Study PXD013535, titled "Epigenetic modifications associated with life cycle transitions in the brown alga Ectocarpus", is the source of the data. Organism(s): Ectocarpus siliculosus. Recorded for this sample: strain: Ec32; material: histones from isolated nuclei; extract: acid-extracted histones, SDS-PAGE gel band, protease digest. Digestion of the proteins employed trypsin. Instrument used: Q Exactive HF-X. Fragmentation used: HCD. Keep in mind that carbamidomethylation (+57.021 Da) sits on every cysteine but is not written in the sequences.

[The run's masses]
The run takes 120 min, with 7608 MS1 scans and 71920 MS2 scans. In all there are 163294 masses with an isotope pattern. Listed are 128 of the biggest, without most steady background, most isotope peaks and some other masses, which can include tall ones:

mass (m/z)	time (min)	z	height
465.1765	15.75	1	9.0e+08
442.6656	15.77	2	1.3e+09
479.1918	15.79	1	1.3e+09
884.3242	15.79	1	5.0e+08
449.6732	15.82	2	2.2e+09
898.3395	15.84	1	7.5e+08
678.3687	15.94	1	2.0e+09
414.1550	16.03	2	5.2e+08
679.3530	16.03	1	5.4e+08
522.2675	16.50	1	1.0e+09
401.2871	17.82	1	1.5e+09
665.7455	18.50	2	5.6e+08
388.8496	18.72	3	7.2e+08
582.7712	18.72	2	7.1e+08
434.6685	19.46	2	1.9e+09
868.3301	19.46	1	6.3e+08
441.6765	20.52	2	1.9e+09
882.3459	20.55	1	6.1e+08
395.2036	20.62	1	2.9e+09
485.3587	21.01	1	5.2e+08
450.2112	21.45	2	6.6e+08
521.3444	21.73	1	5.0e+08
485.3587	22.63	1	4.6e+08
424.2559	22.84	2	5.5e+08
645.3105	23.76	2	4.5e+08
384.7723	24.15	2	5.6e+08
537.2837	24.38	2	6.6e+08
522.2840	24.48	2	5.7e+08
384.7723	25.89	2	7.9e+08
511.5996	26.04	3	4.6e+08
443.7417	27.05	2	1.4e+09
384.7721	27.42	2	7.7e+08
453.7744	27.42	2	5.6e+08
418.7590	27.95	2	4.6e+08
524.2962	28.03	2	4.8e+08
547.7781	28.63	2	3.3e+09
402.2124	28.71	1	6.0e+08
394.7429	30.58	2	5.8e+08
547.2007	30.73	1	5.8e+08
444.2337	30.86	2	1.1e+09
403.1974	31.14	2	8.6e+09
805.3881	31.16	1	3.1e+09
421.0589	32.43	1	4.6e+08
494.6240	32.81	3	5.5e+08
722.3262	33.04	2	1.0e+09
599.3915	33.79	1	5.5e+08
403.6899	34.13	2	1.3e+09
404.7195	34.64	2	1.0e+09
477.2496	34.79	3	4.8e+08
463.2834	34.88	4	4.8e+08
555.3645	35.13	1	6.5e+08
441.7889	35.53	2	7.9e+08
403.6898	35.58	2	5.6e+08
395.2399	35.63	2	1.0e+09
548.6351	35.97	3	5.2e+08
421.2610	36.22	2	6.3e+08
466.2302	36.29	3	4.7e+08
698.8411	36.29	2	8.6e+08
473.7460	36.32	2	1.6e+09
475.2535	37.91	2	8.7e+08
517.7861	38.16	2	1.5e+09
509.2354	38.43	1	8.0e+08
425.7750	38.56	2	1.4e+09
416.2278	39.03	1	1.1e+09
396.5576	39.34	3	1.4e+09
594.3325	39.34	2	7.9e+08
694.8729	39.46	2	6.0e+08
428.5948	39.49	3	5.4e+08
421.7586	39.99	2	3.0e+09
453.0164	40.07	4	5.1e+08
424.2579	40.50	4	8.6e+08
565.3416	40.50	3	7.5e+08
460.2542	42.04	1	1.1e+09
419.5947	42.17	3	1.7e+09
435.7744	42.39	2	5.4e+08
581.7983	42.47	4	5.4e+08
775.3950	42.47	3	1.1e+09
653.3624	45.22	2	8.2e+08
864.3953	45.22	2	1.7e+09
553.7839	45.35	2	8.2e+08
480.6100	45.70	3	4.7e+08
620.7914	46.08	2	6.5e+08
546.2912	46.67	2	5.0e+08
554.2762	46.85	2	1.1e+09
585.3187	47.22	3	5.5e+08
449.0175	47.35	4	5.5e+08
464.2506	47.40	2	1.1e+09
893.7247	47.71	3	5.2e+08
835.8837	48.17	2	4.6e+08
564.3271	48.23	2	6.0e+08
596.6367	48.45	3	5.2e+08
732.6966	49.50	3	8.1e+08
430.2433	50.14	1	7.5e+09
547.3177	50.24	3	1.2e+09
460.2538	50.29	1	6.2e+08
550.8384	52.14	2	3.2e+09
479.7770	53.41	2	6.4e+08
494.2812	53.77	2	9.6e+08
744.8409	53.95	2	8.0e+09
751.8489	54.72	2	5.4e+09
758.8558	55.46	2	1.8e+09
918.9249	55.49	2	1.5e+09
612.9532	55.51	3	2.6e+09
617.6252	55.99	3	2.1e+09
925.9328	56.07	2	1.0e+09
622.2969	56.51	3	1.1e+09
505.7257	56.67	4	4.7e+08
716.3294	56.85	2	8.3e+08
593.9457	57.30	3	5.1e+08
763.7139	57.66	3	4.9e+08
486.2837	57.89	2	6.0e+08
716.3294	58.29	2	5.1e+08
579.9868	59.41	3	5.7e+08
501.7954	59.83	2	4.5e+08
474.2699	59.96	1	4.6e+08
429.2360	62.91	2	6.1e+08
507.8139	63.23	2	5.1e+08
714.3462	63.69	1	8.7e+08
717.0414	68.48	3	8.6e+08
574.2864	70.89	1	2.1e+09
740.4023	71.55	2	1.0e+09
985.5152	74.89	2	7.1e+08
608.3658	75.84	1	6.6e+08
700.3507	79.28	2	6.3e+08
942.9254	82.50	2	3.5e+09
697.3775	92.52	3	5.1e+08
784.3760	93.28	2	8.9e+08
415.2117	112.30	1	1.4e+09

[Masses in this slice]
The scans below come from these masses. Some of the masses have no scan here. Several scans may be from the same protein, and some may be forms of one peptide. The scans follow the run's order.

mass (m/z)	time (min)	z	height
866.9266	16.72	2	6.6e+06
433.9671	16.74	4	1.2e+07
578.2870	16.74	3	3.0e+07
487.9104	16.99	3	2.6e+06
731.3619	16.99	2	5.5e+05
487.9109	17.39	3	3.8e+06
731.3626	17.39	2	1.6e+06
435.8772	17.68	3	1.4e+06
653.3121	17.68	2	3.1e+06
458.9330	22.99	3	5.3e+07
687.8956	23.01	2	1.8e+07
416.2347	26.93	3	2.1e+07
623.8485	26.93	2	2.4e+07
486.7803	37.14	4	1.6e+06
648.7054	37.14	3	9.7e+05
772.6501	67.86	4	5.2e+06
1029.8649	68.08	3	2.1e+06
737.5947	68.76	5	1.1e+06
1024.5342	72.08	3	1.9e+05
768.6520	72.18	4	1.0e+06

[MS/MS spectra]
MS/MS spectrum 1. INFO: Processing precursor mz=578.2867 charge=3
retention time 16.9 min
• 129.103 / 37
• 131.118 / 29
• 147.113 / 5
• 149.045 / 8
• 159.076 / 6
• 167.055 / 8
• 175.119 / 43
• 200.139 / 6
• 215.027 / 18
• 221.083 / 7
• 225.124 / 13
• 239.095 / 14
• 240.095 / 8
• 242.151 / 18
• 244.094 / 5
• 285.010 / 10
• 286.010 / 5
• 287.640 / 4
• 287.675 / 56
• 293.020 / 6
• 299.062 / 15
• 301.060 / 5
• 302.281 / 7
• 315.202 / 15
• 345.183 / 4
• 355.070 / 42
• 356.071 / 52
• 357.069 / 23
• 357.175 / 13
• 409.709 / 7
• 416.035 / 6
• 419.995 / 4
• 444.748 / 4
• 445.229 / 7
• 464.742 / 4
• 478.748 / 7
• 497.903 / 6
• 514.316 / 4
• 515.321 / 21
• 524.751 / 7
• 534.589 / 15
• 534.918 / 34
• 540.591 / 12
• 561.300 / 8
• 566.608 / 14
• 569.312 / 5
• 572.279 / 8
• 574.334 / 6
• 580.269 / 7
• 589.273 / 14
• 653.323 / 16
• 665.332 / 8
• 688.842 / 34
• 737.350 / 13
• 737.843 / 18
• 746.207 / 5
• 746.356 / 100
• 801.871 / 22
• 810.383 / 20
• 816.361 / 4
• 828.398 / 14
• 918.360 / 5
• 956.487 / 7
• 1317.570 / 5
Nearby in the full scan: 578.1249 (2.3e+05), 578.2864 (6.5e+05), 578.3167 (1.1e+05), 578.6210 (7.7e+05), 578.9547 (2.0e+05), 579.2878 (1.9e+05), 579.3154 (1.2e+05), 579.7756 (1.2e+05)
Proposed peptides: {"LQDAKETEEDKRDR": "high"}
Peak assignments:
y1 +R: 175.119
y4 +KRD: 574.334
y4²⁺: 287.675
y5²⁺ +D: 345.183
y6²⁺ +E: 409.709
y8²⁺ +TE: 524.751
y9²⁺ +E: 589.273
y10²⁺ +K: 653.323
y11²⁺ +A: 688.842
y12²⁺ +D: 746.356
y12³⁺: 497.903
y13²⁺ +Q: 810.383
y13³⁺: 540.591
b2 +LQ: 242.151
b3 +D: 357.175
b10²⁺: 580.269
y12-H2O²⁺: 737.350
y12-NH3²⁺: 737.843
y13-NH3²⁺: 801.871
b2-NH3: 225.124
precursor-H2O³⁺: 572.279
int(AK): 200.139
int(QD): 244.094

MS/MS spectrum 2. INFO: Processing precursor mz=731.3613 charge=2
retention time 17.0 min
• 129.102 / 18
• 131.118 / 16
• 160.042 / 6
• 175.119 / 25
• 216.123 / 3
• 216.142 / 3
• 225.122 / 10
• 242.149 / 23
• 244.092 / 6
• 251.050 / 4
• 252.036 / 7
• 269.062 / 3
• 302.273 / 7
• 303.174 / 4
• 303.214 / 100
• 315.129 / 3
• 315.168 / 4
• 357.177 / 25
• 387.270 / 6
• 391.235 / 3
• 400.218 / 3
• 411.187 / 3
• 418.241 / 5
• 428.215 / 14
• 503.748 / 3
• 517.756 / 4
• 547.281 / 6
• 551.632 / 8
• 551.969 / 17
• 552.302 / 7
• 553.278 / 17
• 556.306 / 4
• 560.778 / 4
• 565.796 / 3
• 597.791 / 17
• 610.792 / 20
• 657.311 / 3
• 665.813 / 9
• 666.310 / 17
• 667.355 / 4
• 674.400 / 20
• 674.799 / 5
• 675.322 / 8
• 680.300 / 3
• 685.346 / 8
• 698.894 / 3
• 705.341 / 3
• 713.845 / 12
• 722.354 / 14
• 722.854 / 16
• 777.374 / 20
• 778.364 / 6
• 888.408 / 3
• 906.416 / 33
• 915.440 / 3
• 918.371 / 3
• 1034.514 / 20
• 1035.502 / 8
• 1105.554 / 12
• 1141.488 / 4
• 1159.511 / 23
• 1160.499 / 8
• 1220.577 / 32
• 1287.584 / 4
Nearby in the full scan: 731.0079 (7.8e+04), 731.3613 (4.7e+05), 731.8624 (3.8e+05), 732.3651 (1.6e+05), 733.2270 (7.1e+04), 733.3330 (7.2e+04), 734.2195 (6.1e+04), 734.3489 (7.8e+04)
Compared with scan 1, the neutral mass is about 271.13 Da lighter. Recurring here: that scan's b2, b3 and y1. Shifted by that mass, divided by the ion's charge: scan 1's y10²⁺ to 517.756 (y8²⁺ here), y11²⁺ to 553.278 (y9²⁺ here), y12²⁺ to 610.792 (y10²⁺ here).
Proposed peptides: {"LQDAKETEEDKR": "high"}
Peak assignments:
y1 +R: 175.119
y2 +K: 303.214
y3 +D: 418.241
y4 +E: 547.281
y6 +TE: 777.374
y7 +E: 906.416
y8 +K: 1034.514
y8²⁺: 517.756
y9 +A: 1105.554
y9²⁺: 553.278
y10 +D: 1220.577
y10²⁺: 610.792
b2 +LQ: 242.149
b3 +D: 357.177
b4 +A: 428.215
b5 +K: 556.306
b6 +E: 685.346
b8 +TE: 915.440
b10 +ED: 1159.511
y7-H2O: 888.408
y11-H2O²⁺: 665.813
y11-NH3²⁺: 666.310
b2-NH3: 225.122
b4-NH3: 411.187
a4: 400.218
precursor-H2O²⁺: 722.354
precursor-NH3²⁺: 722.854
int(QD): 244.092
int(QDA): 315.129
int(DAK): 315.168

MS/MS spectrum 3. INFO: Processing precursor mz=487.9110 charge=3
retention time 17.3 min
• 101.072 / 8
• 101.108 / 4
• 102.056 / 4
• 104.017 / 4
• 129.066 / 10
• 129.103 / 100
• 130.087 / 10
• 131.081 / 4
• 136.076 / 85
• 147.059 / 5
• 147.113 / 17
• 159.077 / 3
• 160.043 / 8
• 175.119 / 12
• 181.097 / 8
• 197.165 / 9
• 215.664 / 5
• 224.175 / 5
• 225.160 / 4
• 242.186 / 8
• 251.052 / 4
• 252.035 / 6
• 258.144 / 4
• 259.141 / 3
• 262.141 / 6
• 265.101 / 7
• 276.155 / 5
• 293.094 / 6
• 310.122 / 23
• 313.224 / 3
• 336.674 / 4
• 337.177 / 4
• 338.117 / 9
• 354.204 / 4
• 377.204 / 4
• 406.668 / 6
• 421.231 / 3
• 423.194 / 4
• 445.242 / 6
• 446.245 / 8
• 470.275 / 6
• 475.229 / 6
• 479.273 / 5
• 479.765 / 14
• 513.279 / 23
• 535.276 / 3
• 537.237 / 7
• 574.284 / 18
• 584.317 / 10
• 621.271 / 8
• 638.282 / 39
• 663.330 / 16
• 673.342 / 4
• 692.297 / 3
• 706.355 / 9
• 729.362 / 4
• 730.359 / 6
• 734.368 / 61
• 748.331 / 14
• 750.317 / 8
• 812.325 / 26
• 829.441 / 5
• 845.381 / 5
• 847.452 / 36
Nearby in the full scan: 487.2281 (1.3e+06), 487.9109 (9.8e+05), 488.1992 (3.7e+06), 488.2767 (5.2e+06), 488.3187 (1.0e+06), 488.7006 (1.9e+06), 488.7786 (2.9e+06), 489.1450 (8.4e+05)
Proposed peptides: {"RLQDAKETEEDK": "fairly high"}
Peak assignments:
y1 +K: 147.113
y2 +D: 262.141
y5 +TEE: 621.271
y6 +E: 750.317
y8²⁺ +AK: 475.229
b4: 513.279
b5 +A: 584.317
b7²⁺ +KE: 421.231
y1-H2O: 129.103
y1-NH3: 130.087
immonium Q: 101.072
immonium K: 101.108
immonium E: 102.056
Probably mixed in: KLAGASATEK/2 at m/z 488.28, with b2 242.186, y2 276.155, b3 313.224, y3 377.204, y5 535.276, y7 663.330, y8 734.368, b9 829.441, y9 847.452

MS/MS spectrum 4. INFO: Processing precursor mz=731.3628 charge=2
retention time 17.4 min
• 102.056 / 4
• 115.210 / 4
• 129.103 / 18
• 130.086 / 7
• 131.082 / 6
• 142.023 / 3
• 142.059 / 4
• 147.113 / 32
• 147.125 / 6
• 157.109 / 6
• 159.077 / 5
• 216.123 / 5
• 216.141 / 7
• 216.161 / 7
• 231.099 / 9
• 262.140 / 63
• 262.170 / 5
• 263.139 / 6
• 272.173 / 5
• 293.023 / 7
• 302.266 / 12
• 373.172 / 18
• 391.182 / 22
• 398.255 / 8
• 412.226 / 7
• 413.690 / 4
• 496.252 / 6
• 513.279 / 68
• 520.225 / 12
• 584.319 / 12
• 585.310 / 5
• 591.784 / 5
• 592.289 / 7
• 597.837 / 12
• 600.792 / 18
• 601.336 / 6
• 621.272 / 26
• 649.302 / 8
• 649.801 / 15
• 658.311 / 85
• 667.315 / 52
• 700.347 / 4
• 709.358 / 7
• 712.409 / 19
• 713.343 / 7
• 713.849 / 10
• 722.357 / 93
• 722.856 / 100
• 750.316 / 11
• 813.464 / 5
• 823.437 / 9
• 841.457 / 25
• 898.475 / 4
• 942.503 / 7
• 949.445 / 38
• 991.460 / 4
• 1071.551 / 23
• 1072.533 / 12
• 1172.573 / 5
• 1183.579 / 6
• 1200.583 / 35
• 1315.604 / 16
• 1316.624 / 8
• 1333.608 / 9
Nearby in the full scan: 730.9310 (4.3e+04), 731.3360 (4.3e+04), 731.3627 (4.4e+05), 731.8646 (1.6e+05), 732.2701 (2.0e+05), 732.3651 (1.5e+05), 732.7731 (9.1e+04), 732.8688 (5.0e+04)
Same neutral mass as scan 3, at another charge and at about the same time. Shared peaks include that scan's b4, b5, y1, y2, y5 and y6.
Proposed peptides: {"RLQDAKETEEDK": "high"}
Peak assignments:
y1 +K: 147.113
y2 +D: 262.140
y3 +E: 391.182
y4 +E: 520.225
y5 +T: 621.272
y6 +E: 750.316
y8 +AK: 949.445
b3 +RLQ: 398.255
b4 +D: 513.279
b5 +A: 584.319
b6 +K: 712.409
b7 +E: 841.457
b8 +T: 942.503
b9 +E: 1071.551
b10 +E: 1200.583
b10²⁺: 600.792
b11 +D: 1315.604
b11²⁺: 658.311
y1-H2O: 129.103
y1-NH3: 130.086
y3-H2O: 373.172
b4-NH3: 496.252
b7-H2O: 823.437
b7-H2O²⁺: 412.226
b10-NH3: 1183.579
b10-H2O²⁺: 591.784
b10-NH3²⁺: 592.289
b11-H2O²⁺: 649.302
b11-NH3²⁺: 649.801
a7: 813.464
precursor-H2O²⁺: 722.357
precursor-NH3²⁺: 722.856
int(ET): 231.099
immonium E: 102.056

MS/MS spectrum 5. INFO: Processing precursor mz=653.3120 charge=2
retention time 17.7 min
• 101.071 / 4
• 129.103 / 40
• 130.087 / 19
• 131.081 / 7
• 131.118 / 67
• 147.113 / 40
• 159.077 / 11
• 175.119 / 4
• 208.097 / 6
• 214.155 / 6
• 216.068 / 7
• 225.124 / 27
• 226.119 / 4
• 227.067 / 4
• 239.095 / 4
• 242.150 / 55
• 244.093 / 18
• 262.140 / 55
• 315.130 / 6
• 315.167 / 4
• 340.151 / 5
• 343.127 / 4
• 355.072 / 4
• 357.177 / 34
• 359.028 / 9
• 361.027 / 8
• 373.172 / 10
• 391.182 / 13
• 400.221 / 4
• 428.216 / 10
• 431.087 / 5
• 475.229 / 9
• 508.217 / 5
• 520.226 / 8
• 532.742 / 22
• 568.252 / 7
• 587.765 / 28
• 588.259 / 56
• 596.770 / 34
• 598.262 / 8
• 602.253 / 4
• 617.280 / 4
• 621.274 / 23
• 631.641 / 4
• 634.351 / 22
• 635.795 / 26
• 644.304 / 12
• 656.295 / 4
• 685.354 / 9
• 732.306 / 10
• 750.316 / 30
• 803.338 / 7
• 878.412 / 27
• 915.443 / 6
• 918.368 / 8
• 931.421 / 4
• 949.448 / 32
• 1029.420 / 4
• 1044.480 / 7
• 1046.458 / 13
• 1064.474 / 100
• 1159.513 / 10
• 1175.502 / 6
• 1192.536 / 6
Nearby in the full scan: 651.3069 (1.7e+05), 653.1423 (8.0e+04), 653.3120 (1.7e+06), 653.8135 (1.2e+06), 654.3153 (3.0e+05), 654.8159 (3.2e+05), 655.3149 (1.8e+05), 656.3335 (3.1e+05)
Against scan 2, the neutral mass is about 156.10 Da lighter. The peaks in common include that scan's b2, b3, b4, b6, b8 and b10. Moved by the same mass: that scan's y2 to 147.113 (y1 here), y3 to 262.140 (y2 here), y4 to 391.182 (y3 here), y6 to 621.274 (y5 here), y7 to 750.316 (y6 here).
Proposed peptides: {"LQDAKETEEDK": "high"}
Peak assignments:
y1 +K: 147.113
y2 +D: 262.140
y3 +E: 391.182
y4 +E: 520.226
y5 +T: 621.274
y6 +E: 750.316
y7 +K: 878.412
y8 +A: 949.448
y8²⁺: 475.229
y9 +D: 1064.474
y9²⁺: 532.742
y10 +Q: 1192.536
y10²⁺: 596.770
b2 +LQ: 242.150
b3 +D: 357.177
b4 +A: 428.216
b6 +KE: 685.354
b8 +TE: 915.443
b9 +E: 1044.480
b10 +D: 1159.513
y1-H2O: 129.103
y1-NH3: 130.087
y3-H2O: 373.172
y6-H2O: 732.306
y9-H2O: 1046.458
y10-NH3: 1175.502
y10-H2O²⁺: 587.765
y10-NH3²⁺: 588.259
b2-NH3: 225.124
b3-NH3: 340.151
a2: 214.155
a4: 400.221
precursor-H2O²⁺: 644.304
int(QD): 244.093
int(QDA): 315.130
int(DAK): 315.167
immonium Q: 101.071

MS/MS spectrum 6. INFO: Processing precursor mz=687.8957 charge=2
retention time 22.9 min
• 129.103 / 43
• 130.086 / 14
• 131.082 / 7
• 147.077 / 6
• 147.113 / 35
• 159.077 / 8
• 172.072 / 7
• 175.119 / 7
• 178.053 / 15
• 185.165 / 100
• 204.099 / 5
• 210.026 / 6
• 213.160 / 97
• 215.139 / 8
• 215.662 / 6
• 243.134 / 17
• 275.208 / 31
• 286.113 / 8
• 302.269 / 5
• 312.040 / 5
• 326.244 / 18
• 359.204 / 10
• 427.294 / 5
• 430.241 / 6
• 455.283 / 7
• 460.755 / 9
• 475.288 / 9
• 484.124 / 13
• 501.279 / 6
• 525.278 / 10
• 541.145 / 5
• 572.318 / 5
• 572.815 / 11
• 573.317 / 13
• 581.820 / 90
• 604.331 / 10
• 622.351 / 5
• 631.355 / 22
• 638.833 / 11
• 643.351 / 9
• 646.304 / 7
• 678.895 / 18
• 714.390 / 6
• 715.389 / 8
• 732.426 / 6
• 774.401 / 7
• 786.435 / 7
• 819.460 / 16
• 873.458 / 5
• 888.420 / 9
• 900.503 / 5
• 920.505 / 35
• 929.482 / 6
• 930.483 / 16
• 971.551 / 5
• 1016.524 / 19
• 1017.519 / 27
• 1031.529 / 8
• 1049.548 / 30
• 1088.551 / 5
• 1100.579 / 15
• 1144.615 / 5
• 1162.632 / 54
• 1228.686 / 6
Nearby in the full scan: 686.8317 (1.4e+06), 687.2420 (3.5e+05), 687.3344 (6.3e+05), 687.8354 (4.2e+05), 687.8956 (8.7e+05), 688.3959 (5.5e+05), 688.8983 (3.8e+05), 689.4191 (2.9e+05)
Proposed peptides: {"LVLETSKEAEKK": "high"}
Peak assignments:
y1 +K: 147.113
y2 +K: 275.208
y4 +AE: 475.288
y5 +E: 604.331
y6 +K: 732.426
y7 +S: 819.460
y8 +T: 920.505
y8²⁺: 460.755
y9 +E: 1049.548
y9²⁺: 525.278
y10 +L: 1162.632
y10²⁺: 581.820
y11²⁺ +V: 631.355
b2 +LV: 213.160
b3 +L: 326.244
b4 +E: 455.283
b8: 900.503
b9 +A: 971.551
b10 +E: 1100.579
b11 +K: 1228.686
y1-H2O: 129.103
y1-NH3: 130.086
y9-H2O: 1031.529
y10-H2O: 1144.615
y10-H2O²⁺: 572.815
y11-H2O²⁺: 622.351
a2: 185.165
a4: 427.294
precursor-H2O²⁺: 678.895
int(LE-CO): 215.139
int(LE): 243.134
y10-H2O²⁺ 13C: 573.317
Probably mixed in: GNNASGSAAAAAAPSR/2 at m/z 686.83, with b2 172.072, y1 175.119, b3 286.113, y3 359.204, y4 430.241, y5 501.279, y6 572.318, y7 643.351, y8 714.390, y11 929.482

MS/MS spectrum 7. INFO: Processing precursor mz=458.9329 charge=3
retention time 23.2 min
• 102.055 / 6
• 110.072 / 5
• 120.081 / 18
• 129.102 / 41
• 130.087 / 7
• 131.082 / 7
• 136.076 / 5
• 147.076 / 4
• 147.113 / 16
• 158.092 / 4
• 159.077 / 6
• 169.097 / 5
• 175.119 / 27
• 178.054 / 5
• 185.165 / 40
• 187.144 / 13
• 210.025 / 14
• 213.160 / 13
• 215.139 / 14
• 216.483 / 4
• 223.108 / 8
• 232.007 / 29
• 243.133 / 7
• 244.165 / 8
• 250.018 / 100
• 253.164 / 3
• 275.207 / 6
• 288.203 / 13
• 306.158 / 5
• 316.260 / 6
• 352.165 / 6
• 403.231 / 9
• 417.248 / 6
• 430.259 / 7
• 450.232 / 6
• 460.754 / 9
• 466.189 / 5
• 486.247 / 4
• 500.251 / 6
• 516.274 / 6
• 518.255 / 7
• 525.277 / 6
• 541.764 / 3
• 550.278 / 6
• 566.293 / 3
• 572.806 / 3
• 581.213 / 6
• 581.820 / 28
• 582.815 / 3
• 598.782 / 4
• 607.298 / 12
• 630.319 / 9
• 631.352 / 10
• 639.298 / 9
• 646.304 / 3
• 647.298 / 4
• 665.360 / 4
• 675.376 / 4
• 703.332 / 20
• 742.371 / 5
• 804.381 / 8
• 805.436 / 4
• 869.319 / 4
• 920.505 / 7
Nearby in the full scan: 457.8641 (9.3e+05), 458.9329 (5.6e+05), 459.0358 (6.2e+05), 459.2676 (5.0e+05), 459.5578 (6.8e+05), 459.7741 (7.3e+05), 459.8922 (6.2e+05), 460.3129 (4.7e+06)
Same neutral mass as scan 6, in a different charge state and at about the same time. The peaks in common include that scan's b2, y1, y2, y8, y8²⁺, y9²⁺, y10²⁺ and y11²⁺.
Proposed peptides: {"LVLETSKEAEKK": "high"}
Peak assignments:
y1 +K: 147.113
y2 +K: 275.207
y8: 920.505
y8²⁺: 460.754
y9²⁺ +E: 525.277
y10²⁺ +L: 581.820
y11²⁺ +V: 631.352
b2 +LV: 213.160
y1-H2O: 129.102
y1-NH3: 130.087
y9-H2O²⁺: 516.274
a2: 185.165
immonium E: 102.055
Probably mixed in: LTGQDVER/2 at m/z 459.24, with y1 175.119, b2 215.139, y3 403.231, y4 518.255, y6 703.332, y7 804.381

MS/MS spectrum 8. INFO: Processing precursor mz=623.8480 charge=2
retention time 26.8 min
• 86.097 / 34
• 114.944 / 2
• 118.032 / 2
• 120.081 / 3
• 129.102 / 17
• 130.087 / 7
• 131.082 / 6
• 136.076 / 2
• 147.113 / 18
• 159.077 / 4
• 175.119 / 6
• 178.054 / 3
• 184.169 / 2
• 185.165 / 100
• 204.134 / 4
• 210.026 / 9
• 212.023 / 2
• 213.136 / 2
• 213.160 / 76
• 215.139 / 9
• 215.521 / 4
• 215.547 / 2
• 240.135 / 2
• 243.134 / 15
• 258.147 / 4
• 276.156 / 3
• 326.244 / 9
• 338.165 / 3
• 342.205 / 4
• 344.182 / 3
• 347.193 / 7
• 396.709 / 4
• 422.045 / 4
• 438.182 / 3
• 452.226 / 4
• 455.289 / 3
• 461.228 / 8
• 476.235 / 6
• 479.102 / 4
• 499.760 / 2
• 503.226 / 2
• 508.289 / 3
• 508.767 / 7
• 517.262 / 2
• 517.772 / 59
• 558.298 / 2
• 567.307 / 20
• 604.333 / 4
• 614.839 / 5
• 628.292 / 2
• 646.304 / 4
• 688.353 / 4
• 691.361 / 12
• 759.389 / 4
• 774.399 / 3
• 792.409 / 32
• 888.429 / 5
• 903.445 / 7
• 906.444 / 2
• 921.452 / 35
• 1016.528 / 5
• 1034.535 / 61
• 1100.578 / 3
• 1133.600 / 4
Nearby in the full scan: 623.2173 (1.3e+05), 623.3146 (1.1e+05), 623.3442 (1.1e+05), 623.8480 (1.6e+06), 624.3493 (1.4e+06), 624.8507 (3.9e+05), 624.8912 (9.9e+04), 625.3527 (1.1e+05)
Relative to scan 6, the neutral mass is about 128.10 Da lighter. Shared peaks include scan 6's b2, b3, b4, b10 and y1. Moved by the same mass: that scan's y4 to 347.193 (y3 here), y5 to 476.235 (y4 here), y6 to 604.333 (y5 here), y7 to 691.361 (y6 here), y8 to 792.409 (y7 here).
Proposed peptides: {"LVLETSKEAEK": "high"}
Peak assignments:
y1 +K: 147.113
y2 +E: 276.156
y3 +A: 347.193
y4 +E: 476.235
y5 +K: 604.333
y6 +S: 691.361
y7 +T: 792.409
y7²⁺: 396.709
y8 +E: 921.452
y8²⁺: 461.228
y9 +L: 1034.535
y9²⁺: 517.772
y10 +V: 1133.600
y10²⁺: 567.307
b2 +LV: 213.160
b3 +L: 326.244
b4 +E: 455.289
b10: 1100.578
y1-H2O: 129.102
y1-NH3: 130.087
y2-H2O: 258.147
y7-H2O: 774.399
y8-H2O: 903.445
y8-H2O²⁺: 452.226
y9-H2O: 1016.528
y9-H2O²⁺: 508.767
y10-H2O²⁺: 558.298
a2: 185.165
precursor-H2O²⁺: 614.839
int(LE-CO): 215.139
int(LE): 243.134
int(VLE): 342.205
int(LET): 344.182
immonium L/I: 86.097

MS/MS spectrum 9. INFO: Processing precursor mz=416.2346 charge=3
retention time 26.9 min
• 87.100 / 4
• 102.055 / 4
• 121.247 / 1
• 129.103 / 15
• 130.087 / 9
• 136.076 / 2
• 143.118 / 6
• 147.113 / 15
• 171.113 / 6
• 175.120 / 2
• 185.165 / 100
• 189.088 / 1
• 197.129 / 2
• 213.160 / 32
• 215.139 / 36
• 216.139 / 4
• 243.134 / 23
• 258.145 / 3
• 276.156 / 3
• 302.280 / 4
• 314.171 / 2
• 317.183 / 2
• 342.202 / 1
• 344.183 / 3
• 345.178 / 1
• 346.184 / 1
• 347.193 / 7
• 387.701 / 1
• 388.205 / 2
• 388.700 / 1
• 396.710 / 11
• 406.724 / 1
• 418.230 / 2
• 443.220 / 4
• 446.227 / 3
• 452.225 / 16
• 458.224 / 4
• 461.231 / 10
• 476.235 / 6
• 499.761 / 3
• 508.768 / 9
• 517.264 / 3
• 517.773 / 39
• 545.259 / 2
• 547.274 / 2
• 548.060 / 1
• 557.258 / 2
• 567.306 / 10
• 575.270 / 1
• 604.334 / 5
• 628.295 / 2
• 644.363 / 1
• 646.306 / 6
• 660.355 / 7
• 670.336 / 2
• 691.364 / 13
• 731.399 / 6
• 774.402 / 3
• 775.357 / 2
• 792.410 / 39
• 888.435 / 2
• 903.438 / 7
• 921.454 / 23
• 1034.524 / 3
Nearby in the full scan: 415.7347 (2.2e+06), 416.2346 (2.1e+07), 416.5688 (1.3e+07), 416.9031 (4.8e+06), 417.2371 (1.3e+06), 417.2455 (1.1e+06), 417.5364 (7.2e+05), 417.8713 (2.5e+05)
The same neutral mass as scan 8, at another charge and at about the same time. Recurring here: that scan's y5, y6, y7, y7²⁺, y8, y8²⁺, y9²⁺ and y10²⁺.
Proposed peptides: {"LVLETSKEAEK": "high"}
Peak assignments:
y1 +K: 147.113
y2 +E: 276.156
y3 +A: 347.193
y4 +E: 476.235
y5 +K: 604.334
y6 +S: 691.364
y6²⁺: 346.184
y7 +T: 792.410
y7²⁺: 396.710
y8 +E: 921.454
y8²⁺: 461.231
y9²⁺ +L: 517.773
y10²⁺ +V: 567.306
b2 +LV: 213.160
y1-H2O: 129.103
y1-NH3: 130.087
y2-H2O: 258.145
y4-H2O: 458.224
y7-H2O: 774.402
y7-H2O²⁺: 387.701
y8-H2O: 903.438
y8-H2O²⁺: 452.225
y9-H2O²⁺: 508.768
a2: 185.165
int(TS): 189.088
int(LE-CO): 215.139
int(LE): 243.134
int(TSK): 317.183
int(VLE): 342.202
int(LET): 344.183
int(SKE): 345.178
int(ETSK): 446.227
immonium E: 102.055

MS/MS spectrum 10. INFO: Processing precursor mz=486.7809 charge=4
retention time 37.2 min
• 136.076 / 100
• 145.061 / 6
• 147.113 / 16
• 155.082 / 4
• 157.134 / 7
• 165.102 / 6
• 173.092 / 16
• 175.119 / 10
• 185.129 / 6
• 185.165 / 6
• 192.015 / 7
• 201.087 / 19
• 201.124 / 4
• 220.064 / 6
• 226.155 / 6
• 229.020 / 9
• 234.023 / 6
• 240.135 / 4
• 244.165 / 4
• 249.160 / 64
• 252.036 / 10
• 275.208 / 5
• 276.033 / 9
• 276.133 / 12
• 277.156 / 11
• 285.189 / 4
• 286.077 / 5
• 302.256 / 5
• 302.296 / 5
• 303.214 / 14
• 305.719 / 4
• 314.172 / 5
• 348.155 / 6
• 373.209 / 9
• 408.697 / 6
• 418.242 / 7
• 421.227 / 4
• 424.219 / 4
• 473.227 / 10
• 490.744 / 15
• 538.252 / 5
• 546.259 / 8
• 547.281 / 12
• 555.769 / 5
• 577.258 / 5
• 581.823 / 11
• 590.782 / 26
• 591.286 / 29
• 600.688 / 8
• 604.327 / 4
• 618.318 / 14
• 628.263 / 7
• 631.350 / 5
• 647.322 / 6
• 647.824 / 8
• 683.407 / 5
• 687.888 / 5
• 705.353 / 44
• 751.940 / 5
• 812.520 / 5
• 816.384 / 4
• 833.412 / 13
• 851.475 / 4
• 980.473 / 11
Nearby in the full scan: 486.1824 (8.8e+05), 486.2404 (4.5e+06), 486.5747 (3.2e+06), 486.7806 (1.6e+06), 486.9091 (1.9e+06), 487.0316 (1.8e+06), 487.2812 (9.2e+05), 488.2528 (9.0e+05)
Against scan 7, this peptide measures about 569.32 Da heavier. The peaks in common include that scan's y1, y2, y10²⁺ and y11²⁺.
Proposed peptides: {"SGPTVKLVLETSKEAEKK": "fairly high"}
Peak assignments:
y1 +K: 147.113
y2 +K: 275.208
y5 +EAE: 604.327
y10²⁺: 581.823
y11²⁺ +V: 631.350
y12²⁺ +L: 687.888
y13²⁺ +K: 751.940
y16³⁺ +PTV: 600.688
b2 +SG: 145.061
b7: 683.407
b5-H2O: 424.219
b6-NH3²⁺: 277.156
Probably mixed in: YLAEFQSAEDRK/3 at m/z 486.24, with y2 303.214, y3 418.242, y4 547.281, y5 618.318, y6 705.353, y7 833.412, y8 980.473

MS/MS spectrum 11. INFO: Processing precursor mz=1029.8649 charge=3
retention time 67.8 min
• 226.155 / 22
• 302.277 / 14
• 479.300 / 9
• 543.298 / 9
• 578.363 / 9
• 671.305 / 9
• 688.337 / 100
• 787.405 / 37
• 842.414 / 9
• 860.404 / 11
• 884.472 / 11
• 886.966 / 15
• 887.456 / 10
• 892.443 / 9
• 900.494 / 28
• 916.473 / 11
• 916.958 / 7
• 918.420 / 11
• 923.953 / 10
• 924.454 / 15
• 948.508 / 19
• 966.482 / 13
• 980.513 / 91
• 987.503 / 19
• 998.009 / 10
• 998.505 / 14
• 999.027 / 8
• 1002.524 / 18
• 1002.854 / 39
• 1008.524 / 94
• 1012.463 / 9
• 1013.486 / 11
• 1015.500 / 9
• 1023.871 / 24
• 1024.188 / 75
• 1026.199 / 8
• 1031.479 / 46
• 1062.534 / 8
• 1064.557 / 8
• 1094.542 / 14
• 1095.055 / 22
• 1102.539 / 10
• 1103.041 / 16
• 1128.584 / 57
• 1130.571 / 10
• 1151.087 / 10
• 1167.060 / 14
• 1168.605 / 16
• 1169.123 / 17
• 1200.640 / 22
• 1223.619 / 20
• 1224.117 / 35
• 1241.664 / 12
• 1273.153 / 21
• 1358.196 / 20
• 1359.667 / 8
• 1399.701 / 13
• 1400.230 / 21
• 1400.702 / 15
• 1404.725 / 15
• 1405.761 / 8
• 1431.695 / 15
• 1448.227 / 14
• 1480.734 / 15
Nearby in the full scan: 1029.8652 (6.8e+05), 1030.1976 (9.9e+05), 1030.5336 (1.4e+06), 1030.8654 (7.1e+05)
Proposed peptides: {"KPM[+15.9949]GLVLEEDERGNVYIVEIVPGSNASR": "fairly high"}
Peak assignments:
y7: 688.337
y8 +V: 787.405
y9 +I: 900.494
y11 +VE: 1128.584
y12 +I: 1241.664
y13 +Y: 1404.725
y20²⁺: 1102.539
y21²⁺ +E: 1167.060
y22²⁺ +L: 1223.619
y23²⁺ +V: 1273.153
y25²⁺ +GL: 1358.196
y26²⁺ +M[+15.9949]: 1431.695
b2 +KP: 226.155
b5 +M[+15.9949]GL: 543.298
b15²⁺: 842.414
b16²⁺ +Y: 923.953
b17²⁺ +I: 980.513
b19²⁺ +VE: 1094.542
b20²⁺ +I: 1151.087
b21²⁺ +V: 1200.640
y7-NH3: 671.305
b6-CH4SO: 578.363
b10-CH4SO: 1064.557
b27-H2O²⁺: 1448.227
precursor-CH4SO³⁺: 1008.524
precursor-H2O³⁺: 1023.871
precursor-NH3³⁺: 1024.188
b16²⁺ 13C: 924.454
y20²⁺ 13C: 1103.041
y22²⁺ 13C: 1224.117

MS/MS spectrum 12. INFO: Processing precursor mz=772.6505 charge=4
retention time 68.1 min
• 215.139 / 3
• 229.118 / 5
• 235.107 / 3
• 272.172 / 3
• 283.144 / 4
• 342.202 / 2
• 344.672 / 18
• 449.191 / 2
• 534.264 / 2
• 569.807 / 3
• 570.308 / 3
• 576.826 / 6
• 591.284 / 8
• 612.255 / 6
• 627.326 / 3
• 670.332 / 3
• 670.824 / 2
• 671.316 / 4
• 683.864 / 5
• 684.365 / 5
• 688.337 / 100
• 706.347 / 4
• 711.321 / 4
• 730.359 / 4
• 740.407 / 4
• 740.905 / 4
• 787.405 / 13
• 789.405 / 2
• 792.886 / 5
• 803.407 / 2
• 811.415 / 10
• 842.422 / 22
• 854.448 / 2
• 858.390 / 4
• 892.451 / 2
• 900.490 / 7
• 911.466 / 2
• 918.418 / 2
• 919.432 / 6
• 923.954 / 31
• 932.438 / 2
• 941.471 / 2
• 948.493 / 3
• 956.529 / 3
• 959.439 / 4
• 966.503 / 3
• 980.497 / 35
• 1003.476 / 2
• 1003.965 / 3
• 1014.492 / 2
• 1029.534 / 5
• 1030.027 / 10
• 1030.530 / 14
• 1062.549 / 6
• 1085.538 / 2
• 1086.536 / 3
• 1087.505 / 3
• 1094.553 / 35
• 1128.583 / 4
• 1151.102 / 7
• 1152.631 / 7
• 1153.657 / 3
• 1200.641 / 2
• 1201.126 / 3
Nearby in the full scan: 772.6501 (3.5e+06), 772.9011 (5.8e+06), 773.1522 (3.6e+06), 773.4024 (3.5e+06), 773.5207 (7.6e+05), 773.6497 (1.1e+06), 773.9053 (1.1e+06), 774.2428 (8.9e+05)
The same neutral mass as scan 11, at another charge and at about the same time. The peaks in common include that scan's b15²⁺, b16²⁺, b17²⁺, b19²⁺, b20²⁺, y7, y8 and y9.
Proposed peptides: {"KPM[+15.9949]GLVLEEDERGNVYIVEIVPGSNASR": "fairly high"}
Peak assignments:
y5: 534.264
y6 +G: 591.284
y7 +P: 688.337
y7²⁺: 344.672
y8 +V: 787.405
y9 +I: 900.490
y10 +E: 1029.534
b14²⁺: 792.886
b15²⁺ +V: 842.422
b16²⁺ +Y: 923.954
b17²⁺ +I: 980.497
b18²⁺ +V: 1030.027
b19²⁺ +E: 1094.553
b20²⁺ +I: 1151.102
y7-H2O: 670.332
y7-NH3: 671.316
b19-H2O²⁺: 1085.538
int(VE): 229.118
int(VLE): 342.202
b18²⁺ 13C: 1030.530

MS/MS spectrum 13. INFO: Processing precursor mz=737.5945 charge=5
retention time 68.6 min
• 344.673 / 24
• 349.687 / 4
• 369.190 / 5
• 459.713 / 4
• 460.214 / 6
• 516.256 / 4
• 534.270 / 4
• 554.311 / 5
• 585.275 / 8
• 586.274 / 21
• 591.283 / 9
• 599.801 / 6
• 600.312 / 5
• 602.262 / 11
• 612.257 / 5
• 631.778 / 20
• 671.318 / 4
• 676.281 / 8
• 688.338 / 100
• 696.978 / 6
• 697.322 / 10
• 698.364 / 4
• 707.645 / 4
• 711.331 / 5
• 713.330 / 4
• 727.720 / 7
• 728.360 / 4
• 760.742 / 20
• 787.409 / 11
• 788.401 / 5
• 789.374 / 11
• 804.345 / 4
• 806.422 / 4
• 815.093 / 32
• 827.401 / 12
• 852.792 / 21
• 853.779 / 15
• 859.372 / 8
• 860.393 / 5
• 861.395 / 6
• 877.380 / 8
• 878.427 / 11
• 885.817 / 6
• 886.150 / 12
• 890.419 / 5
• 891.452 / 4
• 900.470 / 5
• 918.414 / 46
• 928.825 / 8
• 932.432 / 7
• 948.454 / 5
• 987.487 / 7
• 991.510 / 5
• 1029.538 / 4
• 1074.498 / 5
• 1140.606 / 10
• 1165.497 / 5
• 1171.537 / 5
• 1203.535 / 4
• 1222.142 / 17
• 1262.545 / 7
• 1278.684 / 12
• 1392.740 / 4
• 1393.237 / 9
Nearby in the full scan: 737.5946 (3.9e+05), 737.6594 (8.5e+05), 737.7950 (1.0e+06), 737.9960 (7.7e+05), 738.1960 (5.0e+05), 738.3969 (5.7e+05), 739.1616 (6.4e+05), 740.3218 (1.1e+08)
Against scan 12, this peptide measures about 596.36 Da heavier. Recurring here: that scan's y5, y6, y7, y7²⁺, y8 and y10. Moved by the same mass, divided by the ion's charge: that scan's b15²⁺ to 1140.606 (b20²⁺ here), b16²⁺ to 1222.142 (b21²⁺ here), b17²⁺ to 1278.684 (b22²⁺ here), b19²⁺ to 1392.740 (b24²⁺ here).
Proposed peptides: {"VVELRKPM[+15.9949]GLVLEEDERGNVYIVEIVPGSNASR": "fairly high"}
Peak assignments:
y5: 534.270
y6 +G: 591.283
y7 +P: 688.338
y7²⁺: 344.673
y8 +V: 787.409
y10 +EI: 1029.538
b19³⁺: 727.720
b20²⁺ +V: 1140.606
b20³⁺: 760.742
b21²⁺ +Y: 1222.142
b21³⁺: 815.093
b22²⁺ +I: 1278.684
b22³⁺: 852.792
b23³⁺ +V: 885.817
b24²⁺ +E: 1392.740
b24³⁺: 928.825
y5-H2O: 516.256
y7-NH3: 671.318
b23³⁺ 13C: 886.150
b24²⁺ 13C: 1393.237

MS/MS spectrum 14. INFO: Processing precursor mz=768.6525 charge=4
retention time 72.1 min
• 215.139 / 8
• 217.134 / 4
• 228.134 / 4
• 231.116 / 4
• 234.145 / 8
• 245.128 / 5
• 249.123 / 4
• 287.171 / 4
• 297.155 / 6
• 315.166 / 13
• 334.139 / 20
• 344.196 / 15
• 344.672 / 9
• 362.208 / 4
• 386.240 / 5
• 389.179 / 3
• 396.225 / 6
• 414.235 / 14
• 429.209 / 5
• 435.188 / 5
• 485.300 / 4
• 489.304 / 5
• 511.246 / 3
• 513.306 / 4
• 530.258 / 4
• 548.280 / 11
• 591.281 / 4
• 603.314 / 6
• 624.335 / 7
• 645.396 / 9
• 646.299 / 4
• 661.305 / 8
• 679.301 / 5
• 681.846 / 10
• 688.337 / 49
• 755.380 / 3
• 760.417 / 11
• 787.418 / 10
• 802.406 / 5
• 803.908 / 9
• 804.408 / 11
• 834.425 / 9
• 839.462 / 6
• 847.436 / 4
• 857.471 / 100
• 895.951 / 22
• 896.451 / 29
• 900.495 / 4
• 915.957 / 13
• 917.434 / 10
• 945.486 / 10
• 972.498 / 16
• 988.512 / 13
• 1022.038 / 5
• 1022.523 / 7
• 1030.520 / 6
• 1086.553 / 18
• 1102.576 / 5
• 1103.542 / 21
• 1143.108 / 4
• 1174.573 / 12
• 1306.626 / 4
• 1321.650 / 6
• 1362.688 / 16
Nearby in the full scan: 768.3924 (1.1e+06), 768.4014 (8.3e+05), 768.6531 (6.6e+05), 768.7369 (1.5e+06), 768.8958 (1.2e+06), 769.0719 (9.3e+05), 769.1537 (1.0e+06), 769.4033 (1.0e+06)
Against scan 11, this peptide measures about 15.99 Da lighter. Recurring here: scan 11's y7 and y9. Moved by the same mass, divided by the ion's charge: that scan's b15²⁺ to 834.425, b16²⁺ to 915.957, b17²⁺ to 972.498, b19²⁺ to 1086.553.
Proposed peptides: {"KPMGLVLEEDERGNVYIVEIVPGSNASR": "fairly high"}
Peak assignments:
y6: 591.281
y7 +P: 688.337
y7²⁺: 344.672
y9 +IV: 900.495
b15²⁺: 834.425
b16²⁺ +Y: 915.957
b17²⁺ +I: 972.498
b18²⁺ +V: 1022.038
b19²⁺ +E: 1086.553
y2-NH3: 245.128

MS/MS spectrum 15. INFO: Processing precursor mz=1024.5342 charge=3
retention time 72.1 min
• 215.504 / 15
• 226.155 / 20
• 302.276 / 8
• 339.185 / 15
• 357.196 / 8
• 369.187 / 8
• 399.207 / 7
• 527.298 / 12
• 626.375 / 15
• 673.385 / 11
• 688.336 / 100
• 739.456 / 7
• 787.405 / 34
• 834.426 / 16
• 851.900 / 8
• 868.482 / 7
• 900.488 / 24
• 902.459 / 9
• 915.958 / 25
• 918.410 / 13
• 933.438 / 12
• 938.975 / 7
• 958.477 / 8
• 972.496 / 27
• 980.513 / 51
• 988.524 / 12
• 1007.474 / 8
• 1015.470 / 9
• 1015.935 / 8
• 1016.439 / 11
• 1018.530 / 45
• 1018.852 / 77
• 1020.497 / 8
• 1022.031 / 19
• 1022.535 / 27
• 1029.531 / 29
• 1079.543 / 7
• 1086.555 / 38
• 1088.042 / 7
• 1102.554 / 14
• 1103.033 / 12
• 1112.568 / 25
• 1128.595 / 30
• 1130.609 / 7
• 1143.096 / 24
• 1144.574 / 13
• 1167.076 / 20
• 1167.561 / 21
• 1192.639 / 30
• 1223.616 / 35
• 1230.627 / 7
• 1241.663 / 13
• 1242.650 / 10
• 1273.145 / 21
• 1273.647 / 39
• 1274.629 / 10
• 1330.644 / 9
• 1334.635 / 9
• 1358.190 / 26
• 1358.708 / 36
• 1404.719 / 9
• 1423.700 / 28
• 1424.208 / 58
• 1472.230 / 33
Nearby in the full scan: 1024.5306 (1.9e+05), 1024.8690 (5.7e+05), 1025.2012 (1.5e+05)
Same neutral mass as scan 14, at another charge and at about the same time. The peaks in common include that scan's b15²⁺, b16²⁺, b17²⁺, b18²⁺, b19²⁺, y7 and y9.
Proposed peptides: {"KPMGLVLEEDERGNVYIVEIVPGSNASR": "high"}
Peak assignments:
y7: 688.336
y8 +V: 787.405
y9 +I: 900.488
y10 +E: 1029.531
y11 +V: 1128.595
y12 +I: 1241.663
y18²⁺: 980.513
y20²⁺ +ED: 1102.554
y21²⁺ +E: 1167.076
y22²⁺ +L: 1223.616
y23²⁺ +V: 1273.145
y25²⁺ +GL: 1358.190
y26²⁺ +M: 1423.700
y27²⁺ +P: 1472.230
b2 +KP: 226.155
b3 +M: 357.196
b5 +GL: 527.298
b6 +V: 626.375
b7 +L: 739.456
b8 +E: 868.482
b10 +ED: 1112.568
b15²⁺: 834.426
b16²⁺ +Y: 915.958
b17²⁺ +I: 972.496
b18²⁺ +V: 1022.031
b19²⁺ +E: 1086.555
b20²⁺ +I: 1143.096
b21²⁺ +V: 1192.639
b3-H2O: 339.185
precursor-H2O³⁺: 1018.530
precursor-NH3³⁺: 1018.852
int(PMGL): 399.207
b18²⁺ 13C: 1022.535
y23²⁺ 13C: 1273.647
y26²⁺ 13C: 1424.208

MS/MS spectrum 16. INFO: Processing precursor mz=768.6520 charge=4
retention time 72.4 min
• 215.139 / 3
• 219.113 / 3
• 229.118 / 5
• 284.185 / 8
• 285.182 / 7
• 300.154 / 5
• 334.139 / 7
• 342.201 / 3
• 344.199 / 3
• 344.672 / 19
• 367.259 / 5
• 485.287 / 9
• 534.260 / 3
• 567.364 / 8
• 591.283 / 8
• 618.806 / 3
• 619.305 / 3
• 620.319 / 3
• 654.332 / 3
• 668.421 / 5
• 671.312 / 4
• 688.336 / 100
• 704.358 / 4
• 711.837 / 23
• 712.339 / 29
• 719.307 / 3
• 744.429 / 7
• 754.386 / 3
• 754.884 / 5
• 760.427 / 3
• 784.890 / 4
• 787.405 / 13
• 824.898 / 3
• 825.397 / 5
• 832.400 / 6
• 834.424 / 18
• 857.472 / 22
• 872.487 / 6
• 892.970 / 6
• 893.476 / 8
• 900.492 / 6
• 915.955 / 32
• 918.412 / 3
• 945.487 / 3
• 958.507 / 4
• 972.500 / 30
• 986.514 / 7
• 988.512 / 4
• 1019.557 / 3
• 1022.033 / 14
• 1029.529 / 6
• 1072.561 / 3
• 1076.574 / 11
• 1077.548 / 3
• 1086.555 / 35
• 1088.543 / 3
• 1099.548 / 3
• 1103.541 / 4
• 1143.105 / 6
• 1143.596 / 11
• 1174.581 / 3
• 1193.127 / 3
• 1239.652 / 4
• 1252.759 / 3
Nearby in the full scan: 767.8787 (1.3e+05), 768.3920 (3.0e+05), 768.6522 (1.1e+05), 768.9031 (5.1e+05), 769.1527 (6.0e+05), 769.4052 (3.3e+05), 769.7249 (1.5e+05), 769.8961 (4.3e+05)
Same neutral mass as scan 15, at another charge and at about the same time. Recurring here: that scan's b17²⁺, b18²⁺, b19²⁺, b20²⁺, y7, y8, y9 and y10.
Proposed peptides: {"KPMGLVLEEDERGNVYIVEIVPGSNASR": "fairly high"}
Peak assignments:
y5: 534.260
y6 +G: 591.283
y7 +P: 688.336
y7²⁺: 344.672
y8 +V: 787.405
y9 +I: 900.492
y10 +E: 1029.529
b14²⁺: 784.890
b15²⁺ +V: 834.424
b16²⁺ +Y: 915.955
b17²⁺ +I: 972.500
b18²⁺ +V: 1022.033
b19²⁺ +E: 1086.555
b20²⁺ +I: 1143.105
y7-NH3: 671.312
b19-H2O²⁺: 1077.548
int(VE): 229.118
int(VLE): 342.201

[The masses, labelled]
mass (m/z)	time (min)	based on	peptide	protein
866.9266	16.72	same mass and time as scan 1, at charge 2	LQDAKETEEDKRDR	PDZ domain-containing protein (D8LTE7)
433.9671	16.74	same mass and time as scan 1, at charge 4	LQDAKETEEDKRDR	PDZ domain-containing protein (D8LTE7)
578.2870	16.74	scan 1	LQDAKETEEDKRDR	PDZ domain-containing protein (D8LTE7)
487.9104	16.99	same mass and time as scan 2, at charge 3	LQDAKETEEDKR	PDZ domain-containing protein (D8LTE7)
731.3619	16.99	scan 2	LQDAKETEEDKR	PDZ domain-containing protein (D8LTE7)
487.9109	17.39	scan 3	RLQDAKETEEDK	PDZ domain-containing protein (D8LTE7)
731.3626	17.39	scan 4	RLQDAKETEEDK	PDZ domain-containing protein (D8LTE7)
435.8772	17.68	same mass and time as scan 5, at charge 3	LQDAKETEEDK	PDZ domain-containing protein (D8LTE7)
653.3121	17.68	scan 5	LQDAKETEEDK	PDZ domain-containing protein (D8LTE7)
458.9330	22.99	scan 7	LVLETSKEAEKK	PDZ domain-containing protein (D8LTE7)
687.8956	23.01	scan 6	LVLETSKEAEKK	PDZ domain-containing protein (D8LTE7)
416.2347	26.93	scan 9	LVLETSKEAEK	PDZ domain-containing protein (D8LTE7)
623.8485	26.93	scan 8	LVLETSKEAEK	PDZ domain-containing protein (D8LTE7)
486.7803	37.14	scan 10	SGPTVKLVLETSKEAEKK	PDZ domain-containing protein (D8LTE7)
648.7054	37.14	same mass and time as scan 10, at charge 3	SGPTVKLVLETSKEAEKK	PDZ domain-containing protein (D8LTE7)
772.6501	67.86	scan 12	KPM[+15.9949]GLVLEEDERGNVYIVEIVPGSNASR	PDZ domain-containing protein (D8LTE7)
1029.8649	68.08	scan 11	KPM[+15.9949]GLVLEEDERGNVYIVEIVPGSNASR	PDZ domain-containing protein (D8LTE7)
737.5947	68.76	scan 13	VVELRKPM[+15.9949]GLVLEEDERGNVYIVEIVPGSNASR	PDZ domain-containing protein (D8LTE7)
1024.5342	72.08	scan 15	KPMGLVLEEDERGNVYIVEIVPGSNASR	PDZ domain-containing protein (D8LTE7)
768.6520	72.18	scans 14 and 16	KPMGLVLEEDERGNVYIVEIVPGSNASR	PDZ domain-containing protein (D8LTE7)

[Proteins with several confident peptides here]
- Scans 1, 2, 3, 4, 5, 6, 7, 8, 9, 10, 11, 12, 13, 14, 15 and 16: 9 peptides of PDZ domain-containing protein (Esi_0082_0088, D8LTE7). These scans cover residues 84-116, 156-173 and 183-197 of its 218 residues.